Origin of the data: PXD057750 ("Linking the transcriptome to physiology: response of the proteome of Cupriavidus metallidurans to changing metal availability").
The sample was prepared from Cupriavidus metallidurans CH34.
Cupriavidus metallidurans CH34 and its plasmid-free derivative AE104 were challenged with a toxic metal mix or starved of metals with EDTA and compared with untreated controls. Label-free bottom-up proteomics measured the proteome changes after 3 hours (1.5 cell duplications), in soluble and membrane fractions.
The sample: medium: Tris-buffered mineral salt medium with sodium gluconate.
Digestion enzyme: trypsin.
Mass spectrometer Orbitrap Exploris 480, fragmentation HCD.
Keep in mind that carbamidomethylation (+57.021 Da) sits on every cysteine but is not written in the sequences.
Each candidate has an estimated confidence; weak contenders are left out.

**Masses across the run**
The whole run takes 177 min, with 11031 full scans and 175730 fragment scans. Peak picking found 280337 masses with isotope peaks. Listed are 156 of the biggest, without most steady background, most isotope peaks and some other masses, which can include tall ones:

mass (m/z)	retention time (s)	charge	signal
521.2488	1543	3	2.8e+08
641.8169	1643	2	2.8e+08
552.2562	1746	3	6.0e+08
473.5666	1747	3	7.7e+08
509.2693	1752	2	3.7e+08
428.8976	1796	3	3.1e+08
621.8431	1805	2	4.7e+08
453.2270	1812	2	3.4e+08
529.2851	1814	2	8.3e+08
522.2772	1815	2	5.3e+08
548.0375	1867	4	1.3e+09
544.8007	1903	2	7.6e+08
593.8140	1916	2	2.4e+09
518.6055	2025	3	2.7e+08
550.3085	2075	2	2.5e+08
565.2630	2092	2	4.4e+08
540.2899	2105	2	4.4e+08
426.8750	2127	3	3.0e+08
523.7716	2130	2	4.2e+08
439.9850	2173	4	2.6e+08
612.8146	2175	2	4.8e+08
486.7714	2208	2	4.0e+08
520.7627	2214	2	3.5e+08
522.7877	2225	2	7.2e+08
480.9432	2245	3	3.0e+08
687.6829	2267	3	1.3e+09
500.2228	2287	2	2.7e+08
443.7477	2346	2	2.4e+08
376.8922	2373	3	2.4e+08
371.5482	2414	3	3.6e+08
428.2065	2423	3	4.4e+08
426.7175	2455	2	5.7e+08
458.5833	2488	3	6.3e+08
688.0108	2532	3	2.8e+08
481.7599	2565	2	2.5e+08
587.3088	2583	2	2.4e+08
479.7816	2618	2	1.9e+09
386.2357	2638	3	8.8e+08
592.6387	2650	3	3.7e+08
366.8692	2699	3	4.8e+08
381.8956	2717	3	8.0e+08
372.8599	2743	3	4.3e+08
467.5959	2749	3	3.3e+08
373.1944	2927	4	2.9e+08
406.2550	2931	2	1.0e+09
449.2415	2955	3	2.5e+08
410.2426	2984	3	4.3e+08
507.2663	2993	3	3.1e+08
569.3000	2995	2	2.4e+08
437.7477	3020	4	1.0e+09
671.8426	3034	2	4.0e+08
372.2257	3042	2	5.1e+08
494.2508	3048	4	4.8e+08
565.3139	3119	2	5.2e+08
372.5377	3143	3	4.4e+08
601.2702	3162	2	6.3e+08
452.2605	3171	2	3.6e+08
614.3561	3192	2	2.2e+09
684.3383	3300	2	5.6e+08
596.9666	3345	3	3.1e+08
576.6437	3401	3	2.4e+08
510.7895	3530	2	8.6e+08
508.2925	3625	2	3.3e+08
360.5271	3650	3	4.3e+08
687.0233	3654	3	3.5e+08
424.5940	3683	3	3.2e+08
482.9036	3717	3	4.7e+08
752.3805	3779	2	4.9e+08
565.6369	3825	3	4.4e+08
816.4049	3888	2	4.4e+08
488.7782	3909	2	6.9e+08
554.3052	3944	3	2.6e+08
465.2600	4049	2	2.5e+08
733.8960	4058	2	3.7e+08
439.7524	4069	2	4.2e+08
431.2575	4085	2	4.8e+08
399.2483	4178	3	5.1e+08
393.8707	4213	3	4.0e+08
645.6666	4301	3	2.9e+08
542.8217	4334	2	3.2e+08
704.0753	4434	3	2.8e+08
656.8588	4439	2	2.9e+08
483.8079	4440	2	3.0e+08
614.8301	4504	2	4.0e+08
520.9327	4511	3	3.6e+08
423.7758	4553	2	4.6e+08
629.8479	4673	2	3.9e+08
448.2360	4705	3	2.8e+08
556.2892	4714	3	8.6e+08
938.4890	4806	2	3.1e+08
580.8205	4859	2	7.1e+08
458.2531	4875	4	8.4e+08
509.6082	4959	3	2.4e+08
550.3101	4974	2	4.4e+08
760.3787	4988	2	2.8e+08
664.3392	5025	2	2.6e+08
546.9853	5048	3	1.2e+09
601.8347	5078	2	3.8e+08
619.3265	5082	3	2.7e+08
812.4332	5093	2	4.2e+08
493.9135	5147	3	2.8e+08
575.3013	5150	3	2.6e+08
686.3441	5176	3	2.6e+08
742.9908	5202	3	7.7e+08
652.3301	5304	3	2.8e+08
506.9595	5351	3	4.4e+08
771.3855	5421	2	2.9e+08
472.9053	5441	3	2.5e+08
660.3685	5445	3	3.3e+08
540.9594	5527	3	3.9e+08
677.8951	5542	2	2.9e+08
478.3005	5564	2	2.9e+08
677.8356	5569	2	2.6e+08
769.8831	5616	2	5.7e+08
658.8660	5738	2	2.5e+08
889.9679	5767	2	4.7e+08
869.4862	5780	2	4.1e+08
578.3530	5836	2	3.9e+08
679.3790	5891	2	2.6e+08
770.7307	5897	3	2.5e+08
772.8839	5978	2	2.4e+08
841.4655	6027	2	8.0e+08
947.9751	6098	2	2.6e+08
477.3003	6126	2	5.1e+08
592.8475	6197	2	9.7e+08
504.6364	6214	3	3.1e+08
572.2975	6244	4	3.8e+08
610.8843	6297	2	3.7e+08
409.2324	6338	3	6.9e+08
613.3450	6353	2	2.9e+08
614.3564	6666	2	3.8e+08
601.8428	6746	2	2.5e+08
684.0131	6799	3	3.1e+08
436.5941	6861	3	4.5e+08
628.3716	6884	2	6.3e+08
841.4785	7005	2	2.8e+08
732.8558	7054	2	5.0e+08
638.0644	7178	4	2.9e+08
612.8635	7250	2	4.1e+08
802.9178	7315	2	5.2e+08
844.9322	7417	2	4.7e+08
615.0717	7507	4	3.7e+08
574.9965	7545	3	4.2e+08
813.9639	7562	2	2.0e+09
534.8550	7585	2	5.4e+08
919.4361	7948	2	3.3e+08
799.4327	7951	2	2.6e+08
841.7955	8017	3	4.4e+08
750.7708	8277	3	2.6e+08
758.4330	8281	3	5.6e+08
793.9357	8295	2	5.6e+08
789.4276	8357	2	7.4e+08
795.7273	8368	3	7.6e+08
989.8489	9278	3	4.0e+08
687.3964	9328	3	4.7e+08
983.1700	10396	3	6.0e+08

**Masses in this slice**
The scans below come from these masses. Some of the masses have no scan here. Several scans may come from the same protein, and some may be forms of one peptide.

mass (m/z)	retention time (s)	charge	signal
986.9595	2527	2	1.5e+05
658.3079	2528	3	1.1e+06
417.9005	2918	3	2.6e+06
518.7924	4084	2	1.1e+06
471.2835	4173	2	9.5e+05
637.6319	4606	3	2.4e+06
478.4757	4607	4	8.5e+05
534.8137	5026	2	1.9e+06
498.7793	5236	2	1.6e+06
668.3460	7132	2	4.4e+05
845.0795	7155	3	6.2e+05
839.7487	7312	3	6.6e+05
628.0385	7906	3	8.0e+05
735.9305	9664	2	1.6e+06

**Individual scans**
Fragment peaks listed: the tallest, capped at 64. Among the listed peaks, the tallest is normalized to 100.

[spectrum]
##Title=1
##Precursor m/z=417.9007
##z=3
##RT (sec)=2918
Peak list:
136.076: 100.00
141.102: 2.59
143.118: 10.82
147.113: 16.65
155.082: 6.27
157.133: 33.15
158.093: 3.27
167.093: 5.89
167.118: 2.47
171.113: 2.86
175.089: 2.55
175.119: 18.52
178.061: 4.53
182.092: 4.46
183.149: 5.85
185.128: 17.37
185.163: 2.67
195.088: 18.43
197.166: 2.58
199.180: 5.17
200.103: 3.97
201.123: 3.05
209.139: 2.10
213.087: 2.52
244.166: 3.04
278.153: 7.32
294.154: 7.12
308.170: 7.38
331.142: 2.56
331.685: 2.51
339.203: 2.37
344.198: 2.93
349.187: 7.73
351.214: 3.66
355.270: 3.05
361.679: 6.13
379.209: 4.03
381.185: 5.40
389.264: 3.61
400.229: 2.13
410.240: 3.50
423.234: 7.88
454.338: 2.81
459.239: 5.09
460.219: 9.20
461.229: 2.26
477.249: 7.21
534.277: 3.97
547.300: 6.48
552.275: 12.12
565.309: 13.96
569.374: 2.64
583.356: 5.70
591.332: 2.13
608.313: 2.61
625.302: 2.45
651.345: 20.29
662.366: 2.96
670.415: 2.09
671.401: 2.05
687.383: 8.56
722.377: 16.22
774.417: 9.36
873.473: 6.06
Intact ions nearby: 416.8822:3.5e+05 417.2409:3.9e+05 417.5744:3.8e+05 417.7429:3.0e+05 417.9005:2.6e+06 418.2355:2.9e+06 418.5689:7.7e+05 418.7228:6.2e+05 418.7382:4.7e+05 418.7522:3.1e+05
Likeliest peptide: ALGHVSPIQAMK
Assignment confidence: near certain, 99%
From: Transposase ISRme5 (Copy b, CMGI-2) (tnpA, Q1LNW1)
Matched peaks: 147.113 y(1); 157.133 a(2); 167.118 b(2)-H2O; 185.128 b(2); 278.153 y(2); 294.154 GHV internal; 308.170 LGH internal; 331.142 QAM internal; 331.685 b(7)^2; 339.203 PIQ internal; 344.198 y(6)^2; 349.187 y(3); 351.214 a(4); 379.209 b(4); 381.185 GHVS internal; 410.240 PIQA internal; 459.239 y(4)-H2O; 460.219 y(4)-NH3; 477.249 y(4); 547.300 b(6)-H2O; 565.309 b(6); 662.366 b(7); 687.383 y(6); 774.417 y(7)

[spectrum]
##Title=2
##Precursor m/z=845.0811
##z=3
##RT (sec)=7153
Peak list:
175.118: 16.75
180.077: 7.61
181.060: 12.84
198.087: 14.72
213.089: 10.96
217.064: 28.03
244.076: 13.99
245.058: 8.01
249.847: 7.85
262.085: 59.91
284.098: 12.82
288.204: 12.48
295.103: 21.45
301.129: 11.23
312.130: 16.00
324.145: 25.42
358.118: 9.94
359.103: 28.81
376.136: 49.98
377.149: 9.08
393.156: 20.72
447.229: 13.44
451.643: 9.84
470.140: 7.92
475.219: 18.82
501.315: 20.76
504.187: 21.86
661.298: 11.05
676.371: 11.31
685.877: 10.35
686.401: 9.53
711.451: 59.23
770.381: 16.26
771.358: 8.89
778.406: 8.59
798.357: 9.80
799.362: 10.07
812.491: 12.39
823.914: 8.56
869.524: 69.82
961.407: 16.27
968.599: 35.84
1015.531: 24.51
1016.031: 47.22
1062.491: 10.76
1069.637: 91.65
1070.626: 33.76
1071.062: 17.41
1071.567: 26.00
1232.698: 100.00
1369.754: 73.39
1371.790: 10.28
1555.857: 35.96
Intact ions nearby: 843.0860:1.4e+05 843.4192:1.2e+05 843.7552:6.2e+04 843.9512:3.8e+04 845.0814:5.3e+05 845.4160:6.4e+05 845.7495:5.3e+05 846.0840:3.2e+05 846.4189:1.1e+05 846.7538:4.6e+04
Likeliest peptide: M(+15.99)NNQPDYVWHYTVGTPLAAIAR
Assignment confidence: near certain, 99%
From: DUF4433 domain-containing protein (Rmet_4193, Q1LFL6)
Matched peaks: 175.118 y(1); 198.087 b(2)-CH4SO; 213.089 PD internal; 244.076 b(2)-H2O; 245.058 b(2)-NH3; 262.085 b(2); 301.129 HY internal; 312.130 b(3)-CH4SO; 324.145 WH internal; 358.118 b(3)-H2O; 359.103 b(3)-NH3; 376.136 b(3); 475.219 PDYV internal; 501.315 y(5); 504.187 b(4); 661.298 PDYVW internal; 676.371 y(13)-H2O^2; 711.451 y(7); 798.357 PDYVWH internal; 799.362 PDYVWH internal isotope; 812.491 y(8); 869.524 y(9); 968.599 y(10); 1015.531 y(18)^2; 1016.031 y(18)^2 isotope; 1069.637 y(11); 1071.062 y(19)-NH3^2; 1071.567 y(19)-NH3^2 isotope; 1232.698 y(12); 1369.754 y(13); 1555.857 y(14)

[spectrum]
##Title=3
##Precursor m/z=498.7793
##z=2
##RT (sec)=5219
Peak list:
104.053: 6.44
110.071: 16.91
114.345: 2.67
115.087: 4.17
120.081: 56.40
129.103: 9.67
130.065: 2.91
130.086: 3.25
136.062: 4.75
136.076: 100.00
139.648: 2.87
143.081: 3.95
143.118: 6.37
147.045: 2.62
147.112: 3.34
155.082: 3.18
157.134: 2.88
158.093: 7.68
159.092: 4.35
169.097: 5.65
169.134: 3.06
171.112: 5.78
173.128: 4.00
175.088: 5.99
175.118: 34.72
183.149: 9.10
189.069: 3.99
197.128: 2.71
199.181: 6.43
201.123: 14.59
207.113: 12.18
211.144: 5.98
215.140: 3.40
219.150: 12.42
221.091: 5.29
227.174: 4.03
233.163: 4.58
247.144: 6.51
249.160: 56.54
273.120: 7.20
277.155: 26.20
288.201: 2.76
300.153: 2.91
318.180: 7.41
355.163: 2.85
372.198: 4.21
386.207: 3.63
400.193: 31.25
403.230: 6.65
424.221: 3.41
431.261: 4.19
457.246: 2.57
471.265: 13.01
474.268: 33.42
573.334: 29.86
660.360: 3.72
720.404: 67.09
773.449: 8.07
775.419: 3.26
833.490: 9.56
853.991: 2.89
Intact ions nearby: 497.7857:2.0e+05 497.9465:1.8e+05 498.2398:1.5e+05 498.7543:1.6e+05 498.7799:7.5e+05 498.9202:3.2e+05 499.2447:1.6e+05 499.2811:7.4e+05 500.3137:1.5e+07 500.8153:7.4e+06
Likeliest peptide: YLFVAIDR
Assignment confidence: near certain, 99%
From: Transposase ISRme5 (Copy b, CMGI-2) (tnpA, Q1LNW1)
Matched peaks: 120.081 imm F; 136.076 imm Y; 143.118 VA-CO internal; 158.093 y(1)-NH3; 171.112 VA internal; 175.118 y(1); 219.150 FV-CO internal; 247.144 FV internal; 249.160 a(2); 273.120 y(2)-NH3; 277.155 b(2); 300.153 AID internal; 318.180 FVA internal; 386.207 y(3)-NH3; 403.230 y(3); 424.221 b(3); 457.246 y(4)-NH3; 474.268 y(4); 573.334 y(5); 720.404 y(6); 833.490 y(7)

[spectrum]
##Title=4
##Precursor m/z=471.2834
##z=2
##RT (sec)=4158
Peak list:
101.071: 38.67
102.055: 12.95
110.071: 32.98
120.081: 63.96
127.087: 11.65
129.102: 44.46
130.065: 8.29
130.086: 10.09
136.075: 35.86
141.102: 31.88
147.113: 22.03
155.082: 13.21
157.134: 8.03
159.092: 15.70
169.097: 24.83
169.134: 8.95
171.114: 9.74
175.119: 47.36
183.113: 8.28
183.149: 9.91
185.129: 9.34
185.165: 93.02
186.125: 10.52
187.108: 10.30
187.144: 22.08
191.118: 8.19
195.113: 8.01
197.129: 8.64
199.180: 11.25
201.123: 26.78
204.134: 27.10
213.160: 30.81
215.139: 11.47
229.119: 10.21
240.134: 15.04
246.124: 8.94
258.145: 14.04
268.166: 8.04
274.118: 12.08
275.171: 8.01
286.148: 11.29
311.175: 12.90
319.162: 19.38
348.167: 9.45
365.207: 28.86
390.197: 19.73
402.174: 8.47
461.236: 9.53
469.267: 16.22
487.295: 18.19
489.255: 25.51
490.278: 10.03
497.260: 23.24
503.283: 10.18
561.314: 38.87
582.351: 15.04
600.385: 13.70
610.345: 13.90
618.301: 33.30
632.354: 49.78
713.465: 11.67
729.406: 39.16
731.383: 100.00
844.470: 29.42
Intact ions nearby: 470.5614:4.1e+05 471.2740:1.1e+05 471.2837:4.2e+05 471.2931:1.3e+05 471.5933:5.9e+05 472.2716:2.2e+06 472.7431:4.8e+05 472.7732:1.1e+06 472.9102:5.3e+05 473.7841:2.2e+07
Likeliest peptide: LVPAAALMR
Assignment confidence: very likely, 85%
From: DUF4433 domain-containing protein (Rmet_4193, Q1LFL6)
Matched peaks: 175.119 y(1); 185.165 a(2); 213.160 b(2); 240.134 PAA internal; 268.166 VPA internal; 365.207 y(7)^2; 490.278 y(4); 561.314 y(5); 632.354 y(6); 729.406 y(7)

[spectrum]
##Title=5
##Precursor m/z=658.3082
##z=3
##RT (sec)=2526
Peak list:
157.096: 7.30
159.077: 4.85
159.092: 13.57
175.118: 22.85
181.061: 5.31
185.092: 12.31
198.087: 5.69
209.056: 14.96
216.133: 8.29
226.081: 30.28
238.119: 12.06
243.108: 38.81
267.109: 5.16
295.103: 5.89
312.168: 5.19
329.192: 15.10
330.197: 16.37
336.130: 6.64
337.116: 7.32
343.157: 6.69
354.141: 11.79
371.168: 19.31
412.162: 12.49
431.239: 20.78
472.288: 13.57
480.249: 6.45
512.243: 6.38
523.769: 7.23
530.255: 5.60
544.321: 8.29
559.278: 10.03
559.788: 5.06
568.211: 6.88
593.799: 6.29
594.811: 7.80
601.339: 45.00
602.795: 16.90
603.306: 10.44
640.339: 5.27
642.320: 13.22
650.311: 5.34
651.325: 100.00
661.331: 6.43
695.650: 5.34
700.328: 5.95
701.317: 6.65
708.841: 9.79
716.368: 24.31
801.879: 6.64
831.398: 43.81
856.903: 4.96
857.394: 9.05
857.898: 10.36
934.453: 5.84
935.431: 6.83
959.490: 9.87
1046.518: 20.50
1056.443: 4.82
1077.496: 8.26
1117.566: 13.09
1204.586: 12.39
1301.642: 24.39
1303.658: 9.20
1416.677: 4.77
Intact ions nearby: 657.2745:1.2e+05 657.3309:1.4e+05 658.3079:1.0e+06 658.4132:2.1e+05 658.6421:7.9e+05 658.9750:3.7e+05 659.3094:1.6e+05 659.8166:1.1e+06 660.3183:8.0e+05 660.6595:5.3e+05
Likeliest peptide: NQQWDPSASKDDGLGQAR
Assignment confidence: near certain, 99%
From: DUF4433 domain-containing protein (Rmet_4193, Q1LFL6)
Matched peaks: 157.096 PS-CO internal; 159.077 SA internal; 159.092 imm W; 175.118 y(1); 185.092 PS internal; 216.133 SK internal; 226.081 b(2)-NH3; 243.108 b(2); 354.141 b(3)-NH3; 371.168 b(3); 431.239 y(4); 480.249 y(9)^2; 523.769 y(10)^2; 544.321 y(5); 559.278 y(11)^2; 593.799 y(12)-H2O^2; 601.339 y(6); 602.795 y(12)^2; 642.320 y(13)-H2O^2; 651.325 y(13)^2; 700.328 y(14)-NH3^2; 708.841 y(14)^2; 716.368 y(7); 801.879 y(15)^2; 831.398 y(8); 856.903 y(16)-H2O^2; 857.394 y(16)-NH3^2; 857.898 y(16)-NH3^2 isotope; 959.490 y(9); 1046.518 y(10); 1117.566 y(11); 1204.586 y(12); 1301.642 y(13); 1416.677 y(14)

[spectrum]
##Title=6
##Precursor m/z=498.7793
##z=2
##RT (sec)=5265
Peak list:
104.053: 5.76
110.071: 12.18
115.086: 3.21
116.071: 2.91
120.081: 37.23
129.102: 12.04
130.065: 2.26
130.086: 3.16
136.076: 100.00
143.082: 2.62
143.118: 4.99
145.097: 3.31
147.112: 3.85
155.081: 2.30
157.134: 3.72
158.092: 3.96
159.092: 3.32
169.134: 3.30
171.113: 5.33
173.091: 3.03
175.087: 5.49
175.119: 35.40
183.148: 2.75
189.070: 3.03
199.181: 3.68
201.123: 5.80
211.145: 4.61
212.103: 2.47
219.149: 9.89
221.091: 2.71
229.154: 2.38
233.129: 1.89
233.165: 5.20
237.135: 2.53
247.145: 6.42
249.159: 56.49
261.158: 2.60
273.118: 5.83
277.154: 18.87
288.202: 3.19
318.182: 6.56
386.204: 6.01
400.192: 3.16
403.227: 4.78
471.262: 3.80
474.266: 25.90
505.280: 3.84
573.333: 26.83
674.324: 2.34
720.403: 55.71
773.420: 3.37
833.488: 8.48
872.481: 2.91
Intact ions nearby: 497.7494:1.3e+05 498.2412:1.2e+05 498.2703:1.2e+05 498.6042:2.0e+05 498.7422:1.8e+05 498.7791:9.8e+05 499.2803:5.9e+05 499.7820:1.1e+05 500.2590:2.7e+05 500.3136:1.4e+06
The same precursor as scan 3. Recurring here: scan 3's b(2), y(1), y(3), y(4), y(5), y(6) and y(7).
Likeliest peptide: YLFVAIDR
Assignment confidence: near certain, 99%
From: Transposase ISRme5 (Copy b, CMGI-2) (tnpA, Q1LNW1)
Matched peaks: 120.081 imm F; 136.076 imm Y; 143.118 VA-CO internal; 158.092 y(1)-NH3; 171.113 VA internal; 175.119 y(1); 219.149 FV-CO internal; 233.165 LF-CO internal; 247.145 FV internal; 249.159 a(2); 261.158 LF internal; 273.118 y(2)-NH3; 277.154 b(2); 318.182 FVA internal; 386.204 y(3)-NH3; 403.227 y(3); 474.266 y(4); 505.280 b(4)-H2O; 573.333 y(5); 720.403 y(6); 833.488 y(7)

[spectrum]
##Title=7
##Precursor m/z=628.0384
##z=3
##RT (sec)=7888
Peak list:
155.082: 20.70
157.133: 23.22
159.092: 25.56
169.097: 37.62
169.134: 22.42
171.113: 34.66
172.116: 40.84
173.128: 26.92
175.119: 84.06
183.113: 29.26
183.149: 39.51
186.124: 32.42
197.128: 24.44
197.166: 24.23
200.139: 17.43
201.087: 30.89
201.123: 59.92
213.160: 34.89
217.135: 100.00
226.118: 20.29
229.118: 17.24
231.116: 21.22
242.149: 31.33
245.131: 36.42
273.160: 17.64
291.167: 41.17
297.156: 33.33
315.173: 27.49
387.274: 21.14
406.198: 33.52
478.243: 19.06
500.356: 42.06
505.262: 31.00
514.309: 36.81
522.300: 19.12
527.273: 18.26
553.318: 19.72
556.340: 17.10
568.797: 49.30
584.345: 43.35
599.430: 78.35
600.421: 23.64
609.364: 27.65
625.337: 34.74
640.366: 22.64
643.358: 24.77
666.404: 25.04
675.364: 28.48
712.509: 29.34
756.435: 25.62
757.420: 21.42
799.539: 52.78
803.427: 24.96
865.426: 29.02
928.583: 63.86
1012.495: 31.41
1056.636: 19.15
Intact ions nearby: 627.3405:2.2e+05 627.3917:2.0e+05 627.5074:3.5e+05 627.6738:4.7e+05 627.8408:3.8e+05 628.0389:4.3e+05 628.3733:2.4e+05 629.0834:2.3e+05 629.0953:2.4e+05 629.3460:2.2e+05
Likeliest peptide: LQTTLTPAQESIVLVLR
Assignment confidence: near certain, 99%
From: Transposase ISRme5 (Copy b, CMGI-2) (tnpA, Q1LNW1)
Matched peaks: 175.119 y(1); 242.149 b(2); 297.156 PAQ internal; 387.274 y(3); 500.356 y(4); 599.430 y(5); 640.366 b(6)-H2O; 712.509 y(6); 799.539 y(7); 928.583 y(8); 1056.636 y(9)

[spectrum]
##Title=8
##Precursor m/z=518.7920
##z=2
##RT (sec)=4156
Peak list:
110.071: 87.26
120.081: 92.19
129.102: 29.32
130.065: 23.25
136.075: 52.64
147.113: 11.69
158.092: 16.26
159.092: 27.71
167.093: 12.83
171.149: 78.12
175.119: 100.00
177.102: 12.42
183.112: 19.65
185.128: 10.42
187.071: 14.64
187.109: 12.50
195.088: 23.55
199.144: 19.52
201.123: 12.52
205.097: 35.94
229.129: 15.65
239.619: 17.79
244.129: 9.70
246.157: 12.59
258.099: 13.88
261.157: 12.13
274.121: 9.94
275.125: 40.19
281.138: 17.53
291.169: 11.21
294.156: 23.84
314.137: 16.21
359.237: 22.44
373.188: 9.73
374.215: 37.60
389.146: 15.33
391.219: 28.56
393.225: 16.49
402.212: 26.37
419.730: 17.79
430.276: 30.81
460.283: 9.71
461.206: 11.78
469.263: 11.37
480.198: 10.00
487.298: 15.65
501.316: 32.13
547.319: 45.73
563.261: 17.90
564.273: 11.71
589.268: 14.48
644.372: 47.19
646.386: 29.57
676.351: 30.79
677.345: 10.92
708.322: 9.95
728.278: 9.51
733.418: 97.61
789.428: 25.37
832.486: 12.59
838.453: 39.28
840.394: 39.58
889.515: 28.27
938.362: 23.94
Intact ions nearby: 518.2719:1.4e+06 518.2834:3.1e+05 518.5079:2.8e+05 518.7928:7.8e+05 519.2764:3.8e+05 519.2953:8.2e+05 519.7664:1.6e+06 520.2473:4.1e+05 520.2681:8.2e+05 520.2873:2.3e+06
Likeliest peptide: FGVSVSTIAR
Assignment confidence: near certain, 99%
From: Transposase ISRme5 (Copy b, CMGI-2) (tnpA, Q1LNW1)
Matched peaks: 120.081 imm F; 158.092 y(1)-NH3; 175.119 y(1); 177.102 a(2); 205.097 b(2); 229.129 y(2)-NH3; 244.129 GVS internal; 246.157 y(2); 359.237 y(3); 373.188 b(4)-H2O; 460.283 y(4); 547.319 y(5); 646.386 y(6); 733.418 y(7); 832.486 y(8); 889.515 y(9)

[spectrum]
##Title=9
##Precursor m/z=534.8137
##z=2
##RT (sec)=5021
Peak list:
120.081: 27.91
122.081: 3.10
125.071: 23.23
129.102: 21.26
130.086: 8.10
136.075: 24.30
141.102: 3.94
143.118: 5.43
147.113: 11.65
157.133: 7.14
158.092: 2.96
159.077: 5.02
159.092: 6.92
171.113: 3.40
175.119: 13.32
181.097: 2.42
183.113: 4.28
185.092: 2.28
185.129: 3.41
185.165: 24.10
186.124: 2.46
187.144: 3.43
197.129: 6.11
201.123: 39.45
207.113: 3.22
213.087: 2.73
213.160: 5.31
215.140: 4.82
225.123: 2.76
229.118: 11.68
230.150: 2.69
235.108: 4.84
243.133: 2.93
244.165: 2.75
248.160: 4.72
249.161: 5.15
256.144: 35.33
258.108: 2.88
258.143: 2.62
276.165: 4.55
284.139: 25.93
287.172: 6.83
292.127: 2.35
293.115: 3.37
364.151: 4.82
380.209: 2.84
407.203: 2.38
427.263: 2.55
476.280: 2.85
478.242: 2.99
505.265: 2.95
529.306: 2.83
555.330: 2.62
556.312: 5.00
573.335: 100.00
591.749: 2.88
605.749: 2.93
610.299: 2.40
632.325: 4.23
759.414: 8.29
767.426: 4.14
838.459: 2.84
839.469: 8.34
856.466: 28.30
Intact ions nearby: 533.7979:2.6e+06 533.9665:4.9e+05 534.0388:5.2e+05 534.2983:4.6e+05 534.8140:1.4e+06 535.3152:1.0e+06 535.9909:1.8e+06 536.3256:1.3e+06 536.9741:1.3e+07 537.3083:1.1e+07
Likeliest peptide: LVPWPTVTR
Assignment confidence: near certain, 99%
From: DUF4433 domain-containing protein (Rmet_4193, Q1LFL6)
Matched peaks: 158.092 y(1)-NH3; 159.092 imm W; 175.119 y(1); 185.165 a(2); 213.160 b(2); 276.165 y(2); 287.172 y(5)^2; 380.209 y(6)^2; 476.280 y(4); 556.312 y(5)-NH3; 573.335 y(5); 759.414 y(6); 838.459 y(7)-H2O; 856.466 y(7)

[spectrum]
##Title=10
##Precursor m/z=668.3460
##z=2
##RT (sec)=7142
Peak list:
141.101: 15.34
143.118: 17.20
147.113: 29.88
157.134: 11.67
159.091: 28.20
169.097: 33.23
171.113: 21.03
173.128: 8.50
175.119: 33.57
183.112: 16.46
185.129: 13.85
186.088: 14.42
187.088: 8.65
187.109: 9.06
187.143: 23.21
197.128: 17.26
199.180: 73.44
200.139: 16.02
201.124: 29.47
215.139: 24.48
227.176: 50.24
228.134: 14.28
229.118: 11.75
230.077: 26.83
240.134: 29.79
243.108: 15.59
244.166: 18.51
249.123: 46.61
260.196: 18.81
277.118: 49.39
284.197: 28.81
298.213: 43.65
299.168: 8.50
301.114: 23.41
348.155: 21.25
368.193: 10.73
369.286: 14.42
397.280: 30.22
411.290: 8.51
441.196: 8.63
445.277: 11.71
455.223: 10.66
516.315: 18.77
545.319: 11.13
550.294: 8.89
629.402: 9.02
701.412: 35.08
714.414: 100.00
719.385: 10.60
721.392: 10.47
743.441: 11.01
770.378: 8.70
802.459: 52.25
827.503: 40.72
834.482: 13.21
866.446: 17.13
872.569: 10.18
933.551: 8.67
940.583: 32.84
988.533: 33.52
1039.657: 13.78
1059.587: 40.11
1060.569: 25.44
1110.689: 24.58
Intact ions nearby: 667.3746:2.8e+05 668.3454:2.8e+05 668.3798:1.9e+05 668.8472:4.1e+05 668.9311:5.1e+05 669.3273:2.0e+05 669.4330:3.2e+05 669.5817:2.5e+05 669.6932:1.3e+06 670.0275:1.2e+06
Likeliest peptide: FEAWTGVIWAR
Assignment confidence: near certain, 99%
From: DUF4433 domain-containing protein (Rmet_4193, Q1LFL6)
Matched peaks: 159.091 imm W; 175.119 y(1); 249.123 a(2); 277.118 b(2); 348.155 b(3); 545.319 y(4); 701.412 y(6); 802.459 y(7); 988.533 y(8); 1059.587 y(9)
Likely co-fragmented peptide: LIAVLLPAAQSLK (2+, m/z 668.93): 147.113 y(1); 227.176 b(2); 260.196 y(2); 298.213 b(3); 397.280 b(4); 714.414 y(7); 827.503 y(8); 940.583 y(9); 1039.657 y(10); 1110.689 y(11)

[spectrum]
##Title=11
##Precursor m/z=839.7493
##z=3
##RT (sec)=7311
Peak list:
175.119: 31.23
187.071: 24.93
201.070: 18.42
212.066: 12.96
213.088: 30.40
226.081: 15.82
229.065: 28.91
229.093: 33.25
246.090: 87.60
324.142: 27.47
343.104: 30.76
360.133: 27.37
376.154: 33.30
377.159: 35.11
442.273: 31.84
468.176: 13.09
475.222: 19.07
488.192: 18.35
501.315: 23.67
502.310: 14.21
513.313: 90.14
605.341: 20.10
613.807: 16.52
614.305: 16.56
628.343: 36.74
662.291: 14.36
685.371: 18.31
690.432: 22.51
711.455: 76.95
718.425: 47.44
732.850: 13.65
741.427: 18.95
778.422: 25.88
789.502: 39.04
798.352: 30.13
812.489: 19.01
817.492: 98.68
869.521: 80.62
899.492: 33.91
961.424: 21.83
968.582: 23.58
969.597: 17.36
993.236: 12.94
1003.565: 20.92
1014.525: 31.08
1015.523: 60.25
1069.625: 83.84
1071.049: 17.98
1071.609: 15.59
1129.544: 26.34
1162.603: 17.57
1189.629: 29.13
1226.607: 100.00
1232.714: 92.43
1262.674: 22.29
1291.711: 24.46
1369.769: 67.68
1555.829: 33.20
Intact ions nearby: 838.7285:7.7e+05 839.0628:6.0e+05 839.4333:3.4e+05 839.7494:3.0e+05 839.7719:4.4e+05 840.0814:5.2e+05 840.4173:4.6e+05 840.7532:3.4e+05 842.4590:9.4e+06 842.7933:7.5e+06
Against scan 2, this peptide measures about 16.00 Da lighter. Shared peaks include that scan's y(8), y(9), y(10), y(11), y(12), y(13), y(14) and y(18)^2. Shifted by that mass: that scan's b(2) to 246.090, b(3) to 360.133, b(4) to 488.192.
Likeliest peptide: MNNQPDYVWHYTVGTPLAAIAR
Assignment confidence: near certain, 99%
From: DUF4433 domain-containing protein (Rmet_4193, Q1LFL6)
Matched peaks: 175.119 y(1); 213.088 PD internal; 229.065 b(2)-NH3; 229.093 NN internal; 246.090 b(2); 324.142 WH internal; 343.104 b(3)-NH3; 360.133 b(3); 475.222 PDYV internal; 488.192 b(4); 501.315 y(5); 685.371 y(13)^2; 711.455 y(7); 778.422 y(14)^2; 798.352 PDYVWH internal; 812.489 y(8); 869.521 y(9); 968.582 y(10); 1015.523 y(18)^2; 1069.625 y(11); 1071.049 y(19)-NH3^2; 1232.714 y(12); 1369.769 y(13); 1555.829 y(14)
Likely co-fragmented peptide: RTYLALVWGETPDDGTIDAPIGR (3+, m/z 839.43): 442.273 y(4); 513.313 y(5); 605.341 b(5); 628.343 y(6); 718.425 b(6); 741.427 y(7); 817.492 b(7); 899.492 y(9); 1003.565 b(8); 1014.525 y(10); 1129.544 y(11); 1189.629 b(10); 1226.607 y(12)

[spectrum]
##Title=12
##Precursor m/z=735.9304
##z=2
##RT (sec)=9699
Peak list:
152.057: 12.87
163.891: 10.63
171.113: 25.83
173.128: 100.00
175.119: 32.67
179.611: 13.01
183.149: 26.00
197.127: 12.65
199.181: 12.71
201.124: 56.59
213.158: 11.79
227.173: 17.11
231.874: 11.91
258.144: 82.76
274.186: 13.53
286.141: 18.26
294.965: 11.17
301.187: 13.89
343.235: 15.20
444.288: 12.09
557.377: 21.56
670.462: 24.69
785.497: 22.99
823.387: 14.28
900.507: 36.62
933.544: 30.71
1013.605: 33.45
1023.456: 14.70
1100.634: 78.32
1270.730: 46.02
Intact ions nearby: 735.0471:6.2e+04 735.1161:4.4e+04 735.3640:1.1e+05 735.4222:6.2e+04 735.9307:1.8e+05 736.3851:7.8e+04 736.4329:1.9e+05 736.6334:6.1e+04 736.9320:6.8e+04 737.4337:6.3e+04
Likeliest peptide: SLGLSLDDLLAVVR
Assignment confidence: near certain, 99%
From: Transposase ISRme5 (Copy b, CMGI-2) (tnpA, Q1LNW1)
Matched peaks: 171.113 LG internal; 173.128 a(2); 175.119 y(1); 199.181 LL-CO internal; 201.124 b(2); 227.173 LL internal; 258.144 b(3); 274.186 y(2); 444.288 y(4); 557.377 y(5); 670.462 y(6); 785.497 y(7); 900.507 y(8); 1013.605 y(9); 1100.634 y(10); 1270.730 y(12)

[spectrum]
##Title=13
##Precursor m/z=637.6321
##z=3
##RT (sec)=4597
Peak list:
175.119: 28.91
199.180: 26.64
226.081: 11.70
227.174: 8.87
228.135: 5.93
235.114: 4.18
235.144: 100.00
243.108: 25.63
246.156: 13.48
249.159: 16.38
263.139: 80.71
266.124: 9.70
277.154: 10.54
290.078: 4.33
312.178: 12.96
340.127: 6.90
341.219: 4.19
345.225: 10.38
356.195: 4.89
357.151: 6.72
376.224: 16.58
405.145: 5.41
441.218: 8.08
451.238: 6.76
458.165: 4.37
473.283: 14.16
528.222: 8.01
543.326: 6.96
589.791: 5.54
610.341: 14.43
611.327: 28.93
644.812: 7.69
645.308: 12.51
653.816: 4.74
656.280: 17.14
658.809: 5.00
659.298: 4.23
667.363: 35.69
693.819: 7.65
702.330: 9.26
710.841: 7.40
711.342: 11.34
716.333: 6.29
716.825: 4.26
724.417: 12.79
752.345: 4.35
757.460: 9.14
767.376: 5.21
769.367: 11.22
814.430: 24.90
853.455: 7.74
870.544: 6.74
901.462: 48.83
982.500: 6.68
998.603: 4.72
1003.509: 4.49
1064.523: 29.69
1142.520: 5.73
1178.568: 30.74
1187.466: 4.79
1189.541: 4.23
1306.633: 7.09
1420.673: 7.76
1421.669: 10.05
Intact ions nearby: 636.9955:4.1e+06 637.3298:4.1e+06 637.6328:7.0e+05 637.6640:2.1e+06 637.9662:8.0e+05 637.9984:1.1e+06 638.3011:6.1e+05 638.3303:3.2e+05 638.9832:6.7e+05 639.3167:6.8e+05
Likeliest peptide: HQFDQLCEELGIEHR
Assignment confidence: near certain, 99%
From: Transposase ISRme5 (Copy b, CMGI-2) (tnpA, Q1LNW1)
Matched peaks: 175.119 y(1); 266.124 b(2); 312.178 y(2); 441.218 y(3); 528.222 b(4); 611.327 y(5); 656.280 b(5); 724.417 y(6); 752.345 b(6)-NH3; 769.367 b(6); 853.455 y(7); 982.500 y(8); 1142.520 y(9); 1187.466 b(9)
Likely co-fragmented peptide: VYLINQNYSFGHQVAR (3+, m/z 637.00): 246.156 y(2); 263.139 b(2); 345.225 y(3); 376.224 b(3); 473.283 y(4); 610.341 y(5); 667.363 y(6); 814.430 y(7); 901.462 y(8); 1064.523 y(9); 1178.568 y(10); 1306.633 y(11); 1420.673 y(12)

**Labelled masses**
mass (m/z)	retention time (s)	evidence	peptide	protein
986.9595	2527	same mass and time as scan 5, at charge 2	NQQWDPSASKDDGLGQAR	DUF4433 domain-containing protein (Q1LFL6)
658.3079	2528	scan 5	NQQWDPSASKDDGLGQAR	DUF4433 domain-containing protein (Q1LFL6)
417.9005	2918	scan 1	ALGHVSPIQAMK	tnpA
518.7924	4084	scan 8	FGVSVSTIAR	tnpA
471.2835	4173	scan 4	LVPAAALMR	DUF4433 domain-containing protein (Q1LFL6)
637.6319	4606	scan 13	HQFDQLCEELGIEHR	tnpA
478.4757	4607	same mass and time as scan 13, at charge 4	HQFDQLCEELGIEHR	tnpA
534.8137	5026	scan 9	LVPWPTVTR	DUF4433 domain-containing protein (Q1LFL6)
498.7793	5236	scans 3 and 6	YLFVAIDR	tnpA
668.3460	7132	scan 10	FEAWTGVIWAR	DUF4433 domain-containing protein (Q1LFL6)
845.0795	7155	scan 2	M(+15.99)NNQPDYVWHYTVGTPLAAIAR	DUF4433 domain-containing protein (Q1LFL6)
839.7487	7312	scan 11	MNNQPDYVWHYTVGTPLAAIAR	DUF4433 domain-containing protein (Q1LFL6)
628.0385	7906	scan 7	LQTTLTPAQESIVLVLR	tnpA
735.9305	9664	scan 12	SLGLSLDDLLAVVR	tnpA

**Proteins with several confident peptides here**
- Scans 1, 3, 6, 7, 8, 12 and 13: 6 peptides of Transposase ISRme5 (Copy b, CMGI-2) (tnpA, Q1LNW1). These scans cover residues 33-42, 59-75, 77-90, 153-160, 220-234 and 288-299 of its 463 residues.
- Scans 2, 4, 5, 9, 10 and 11: 5 peptides of DUF4433 domain-containing protein (Rmet_4193, Q1LFL6). These scans cover residues 1-22, 26-34, 49-66, 92-100 and 140-150 of its 161 residues.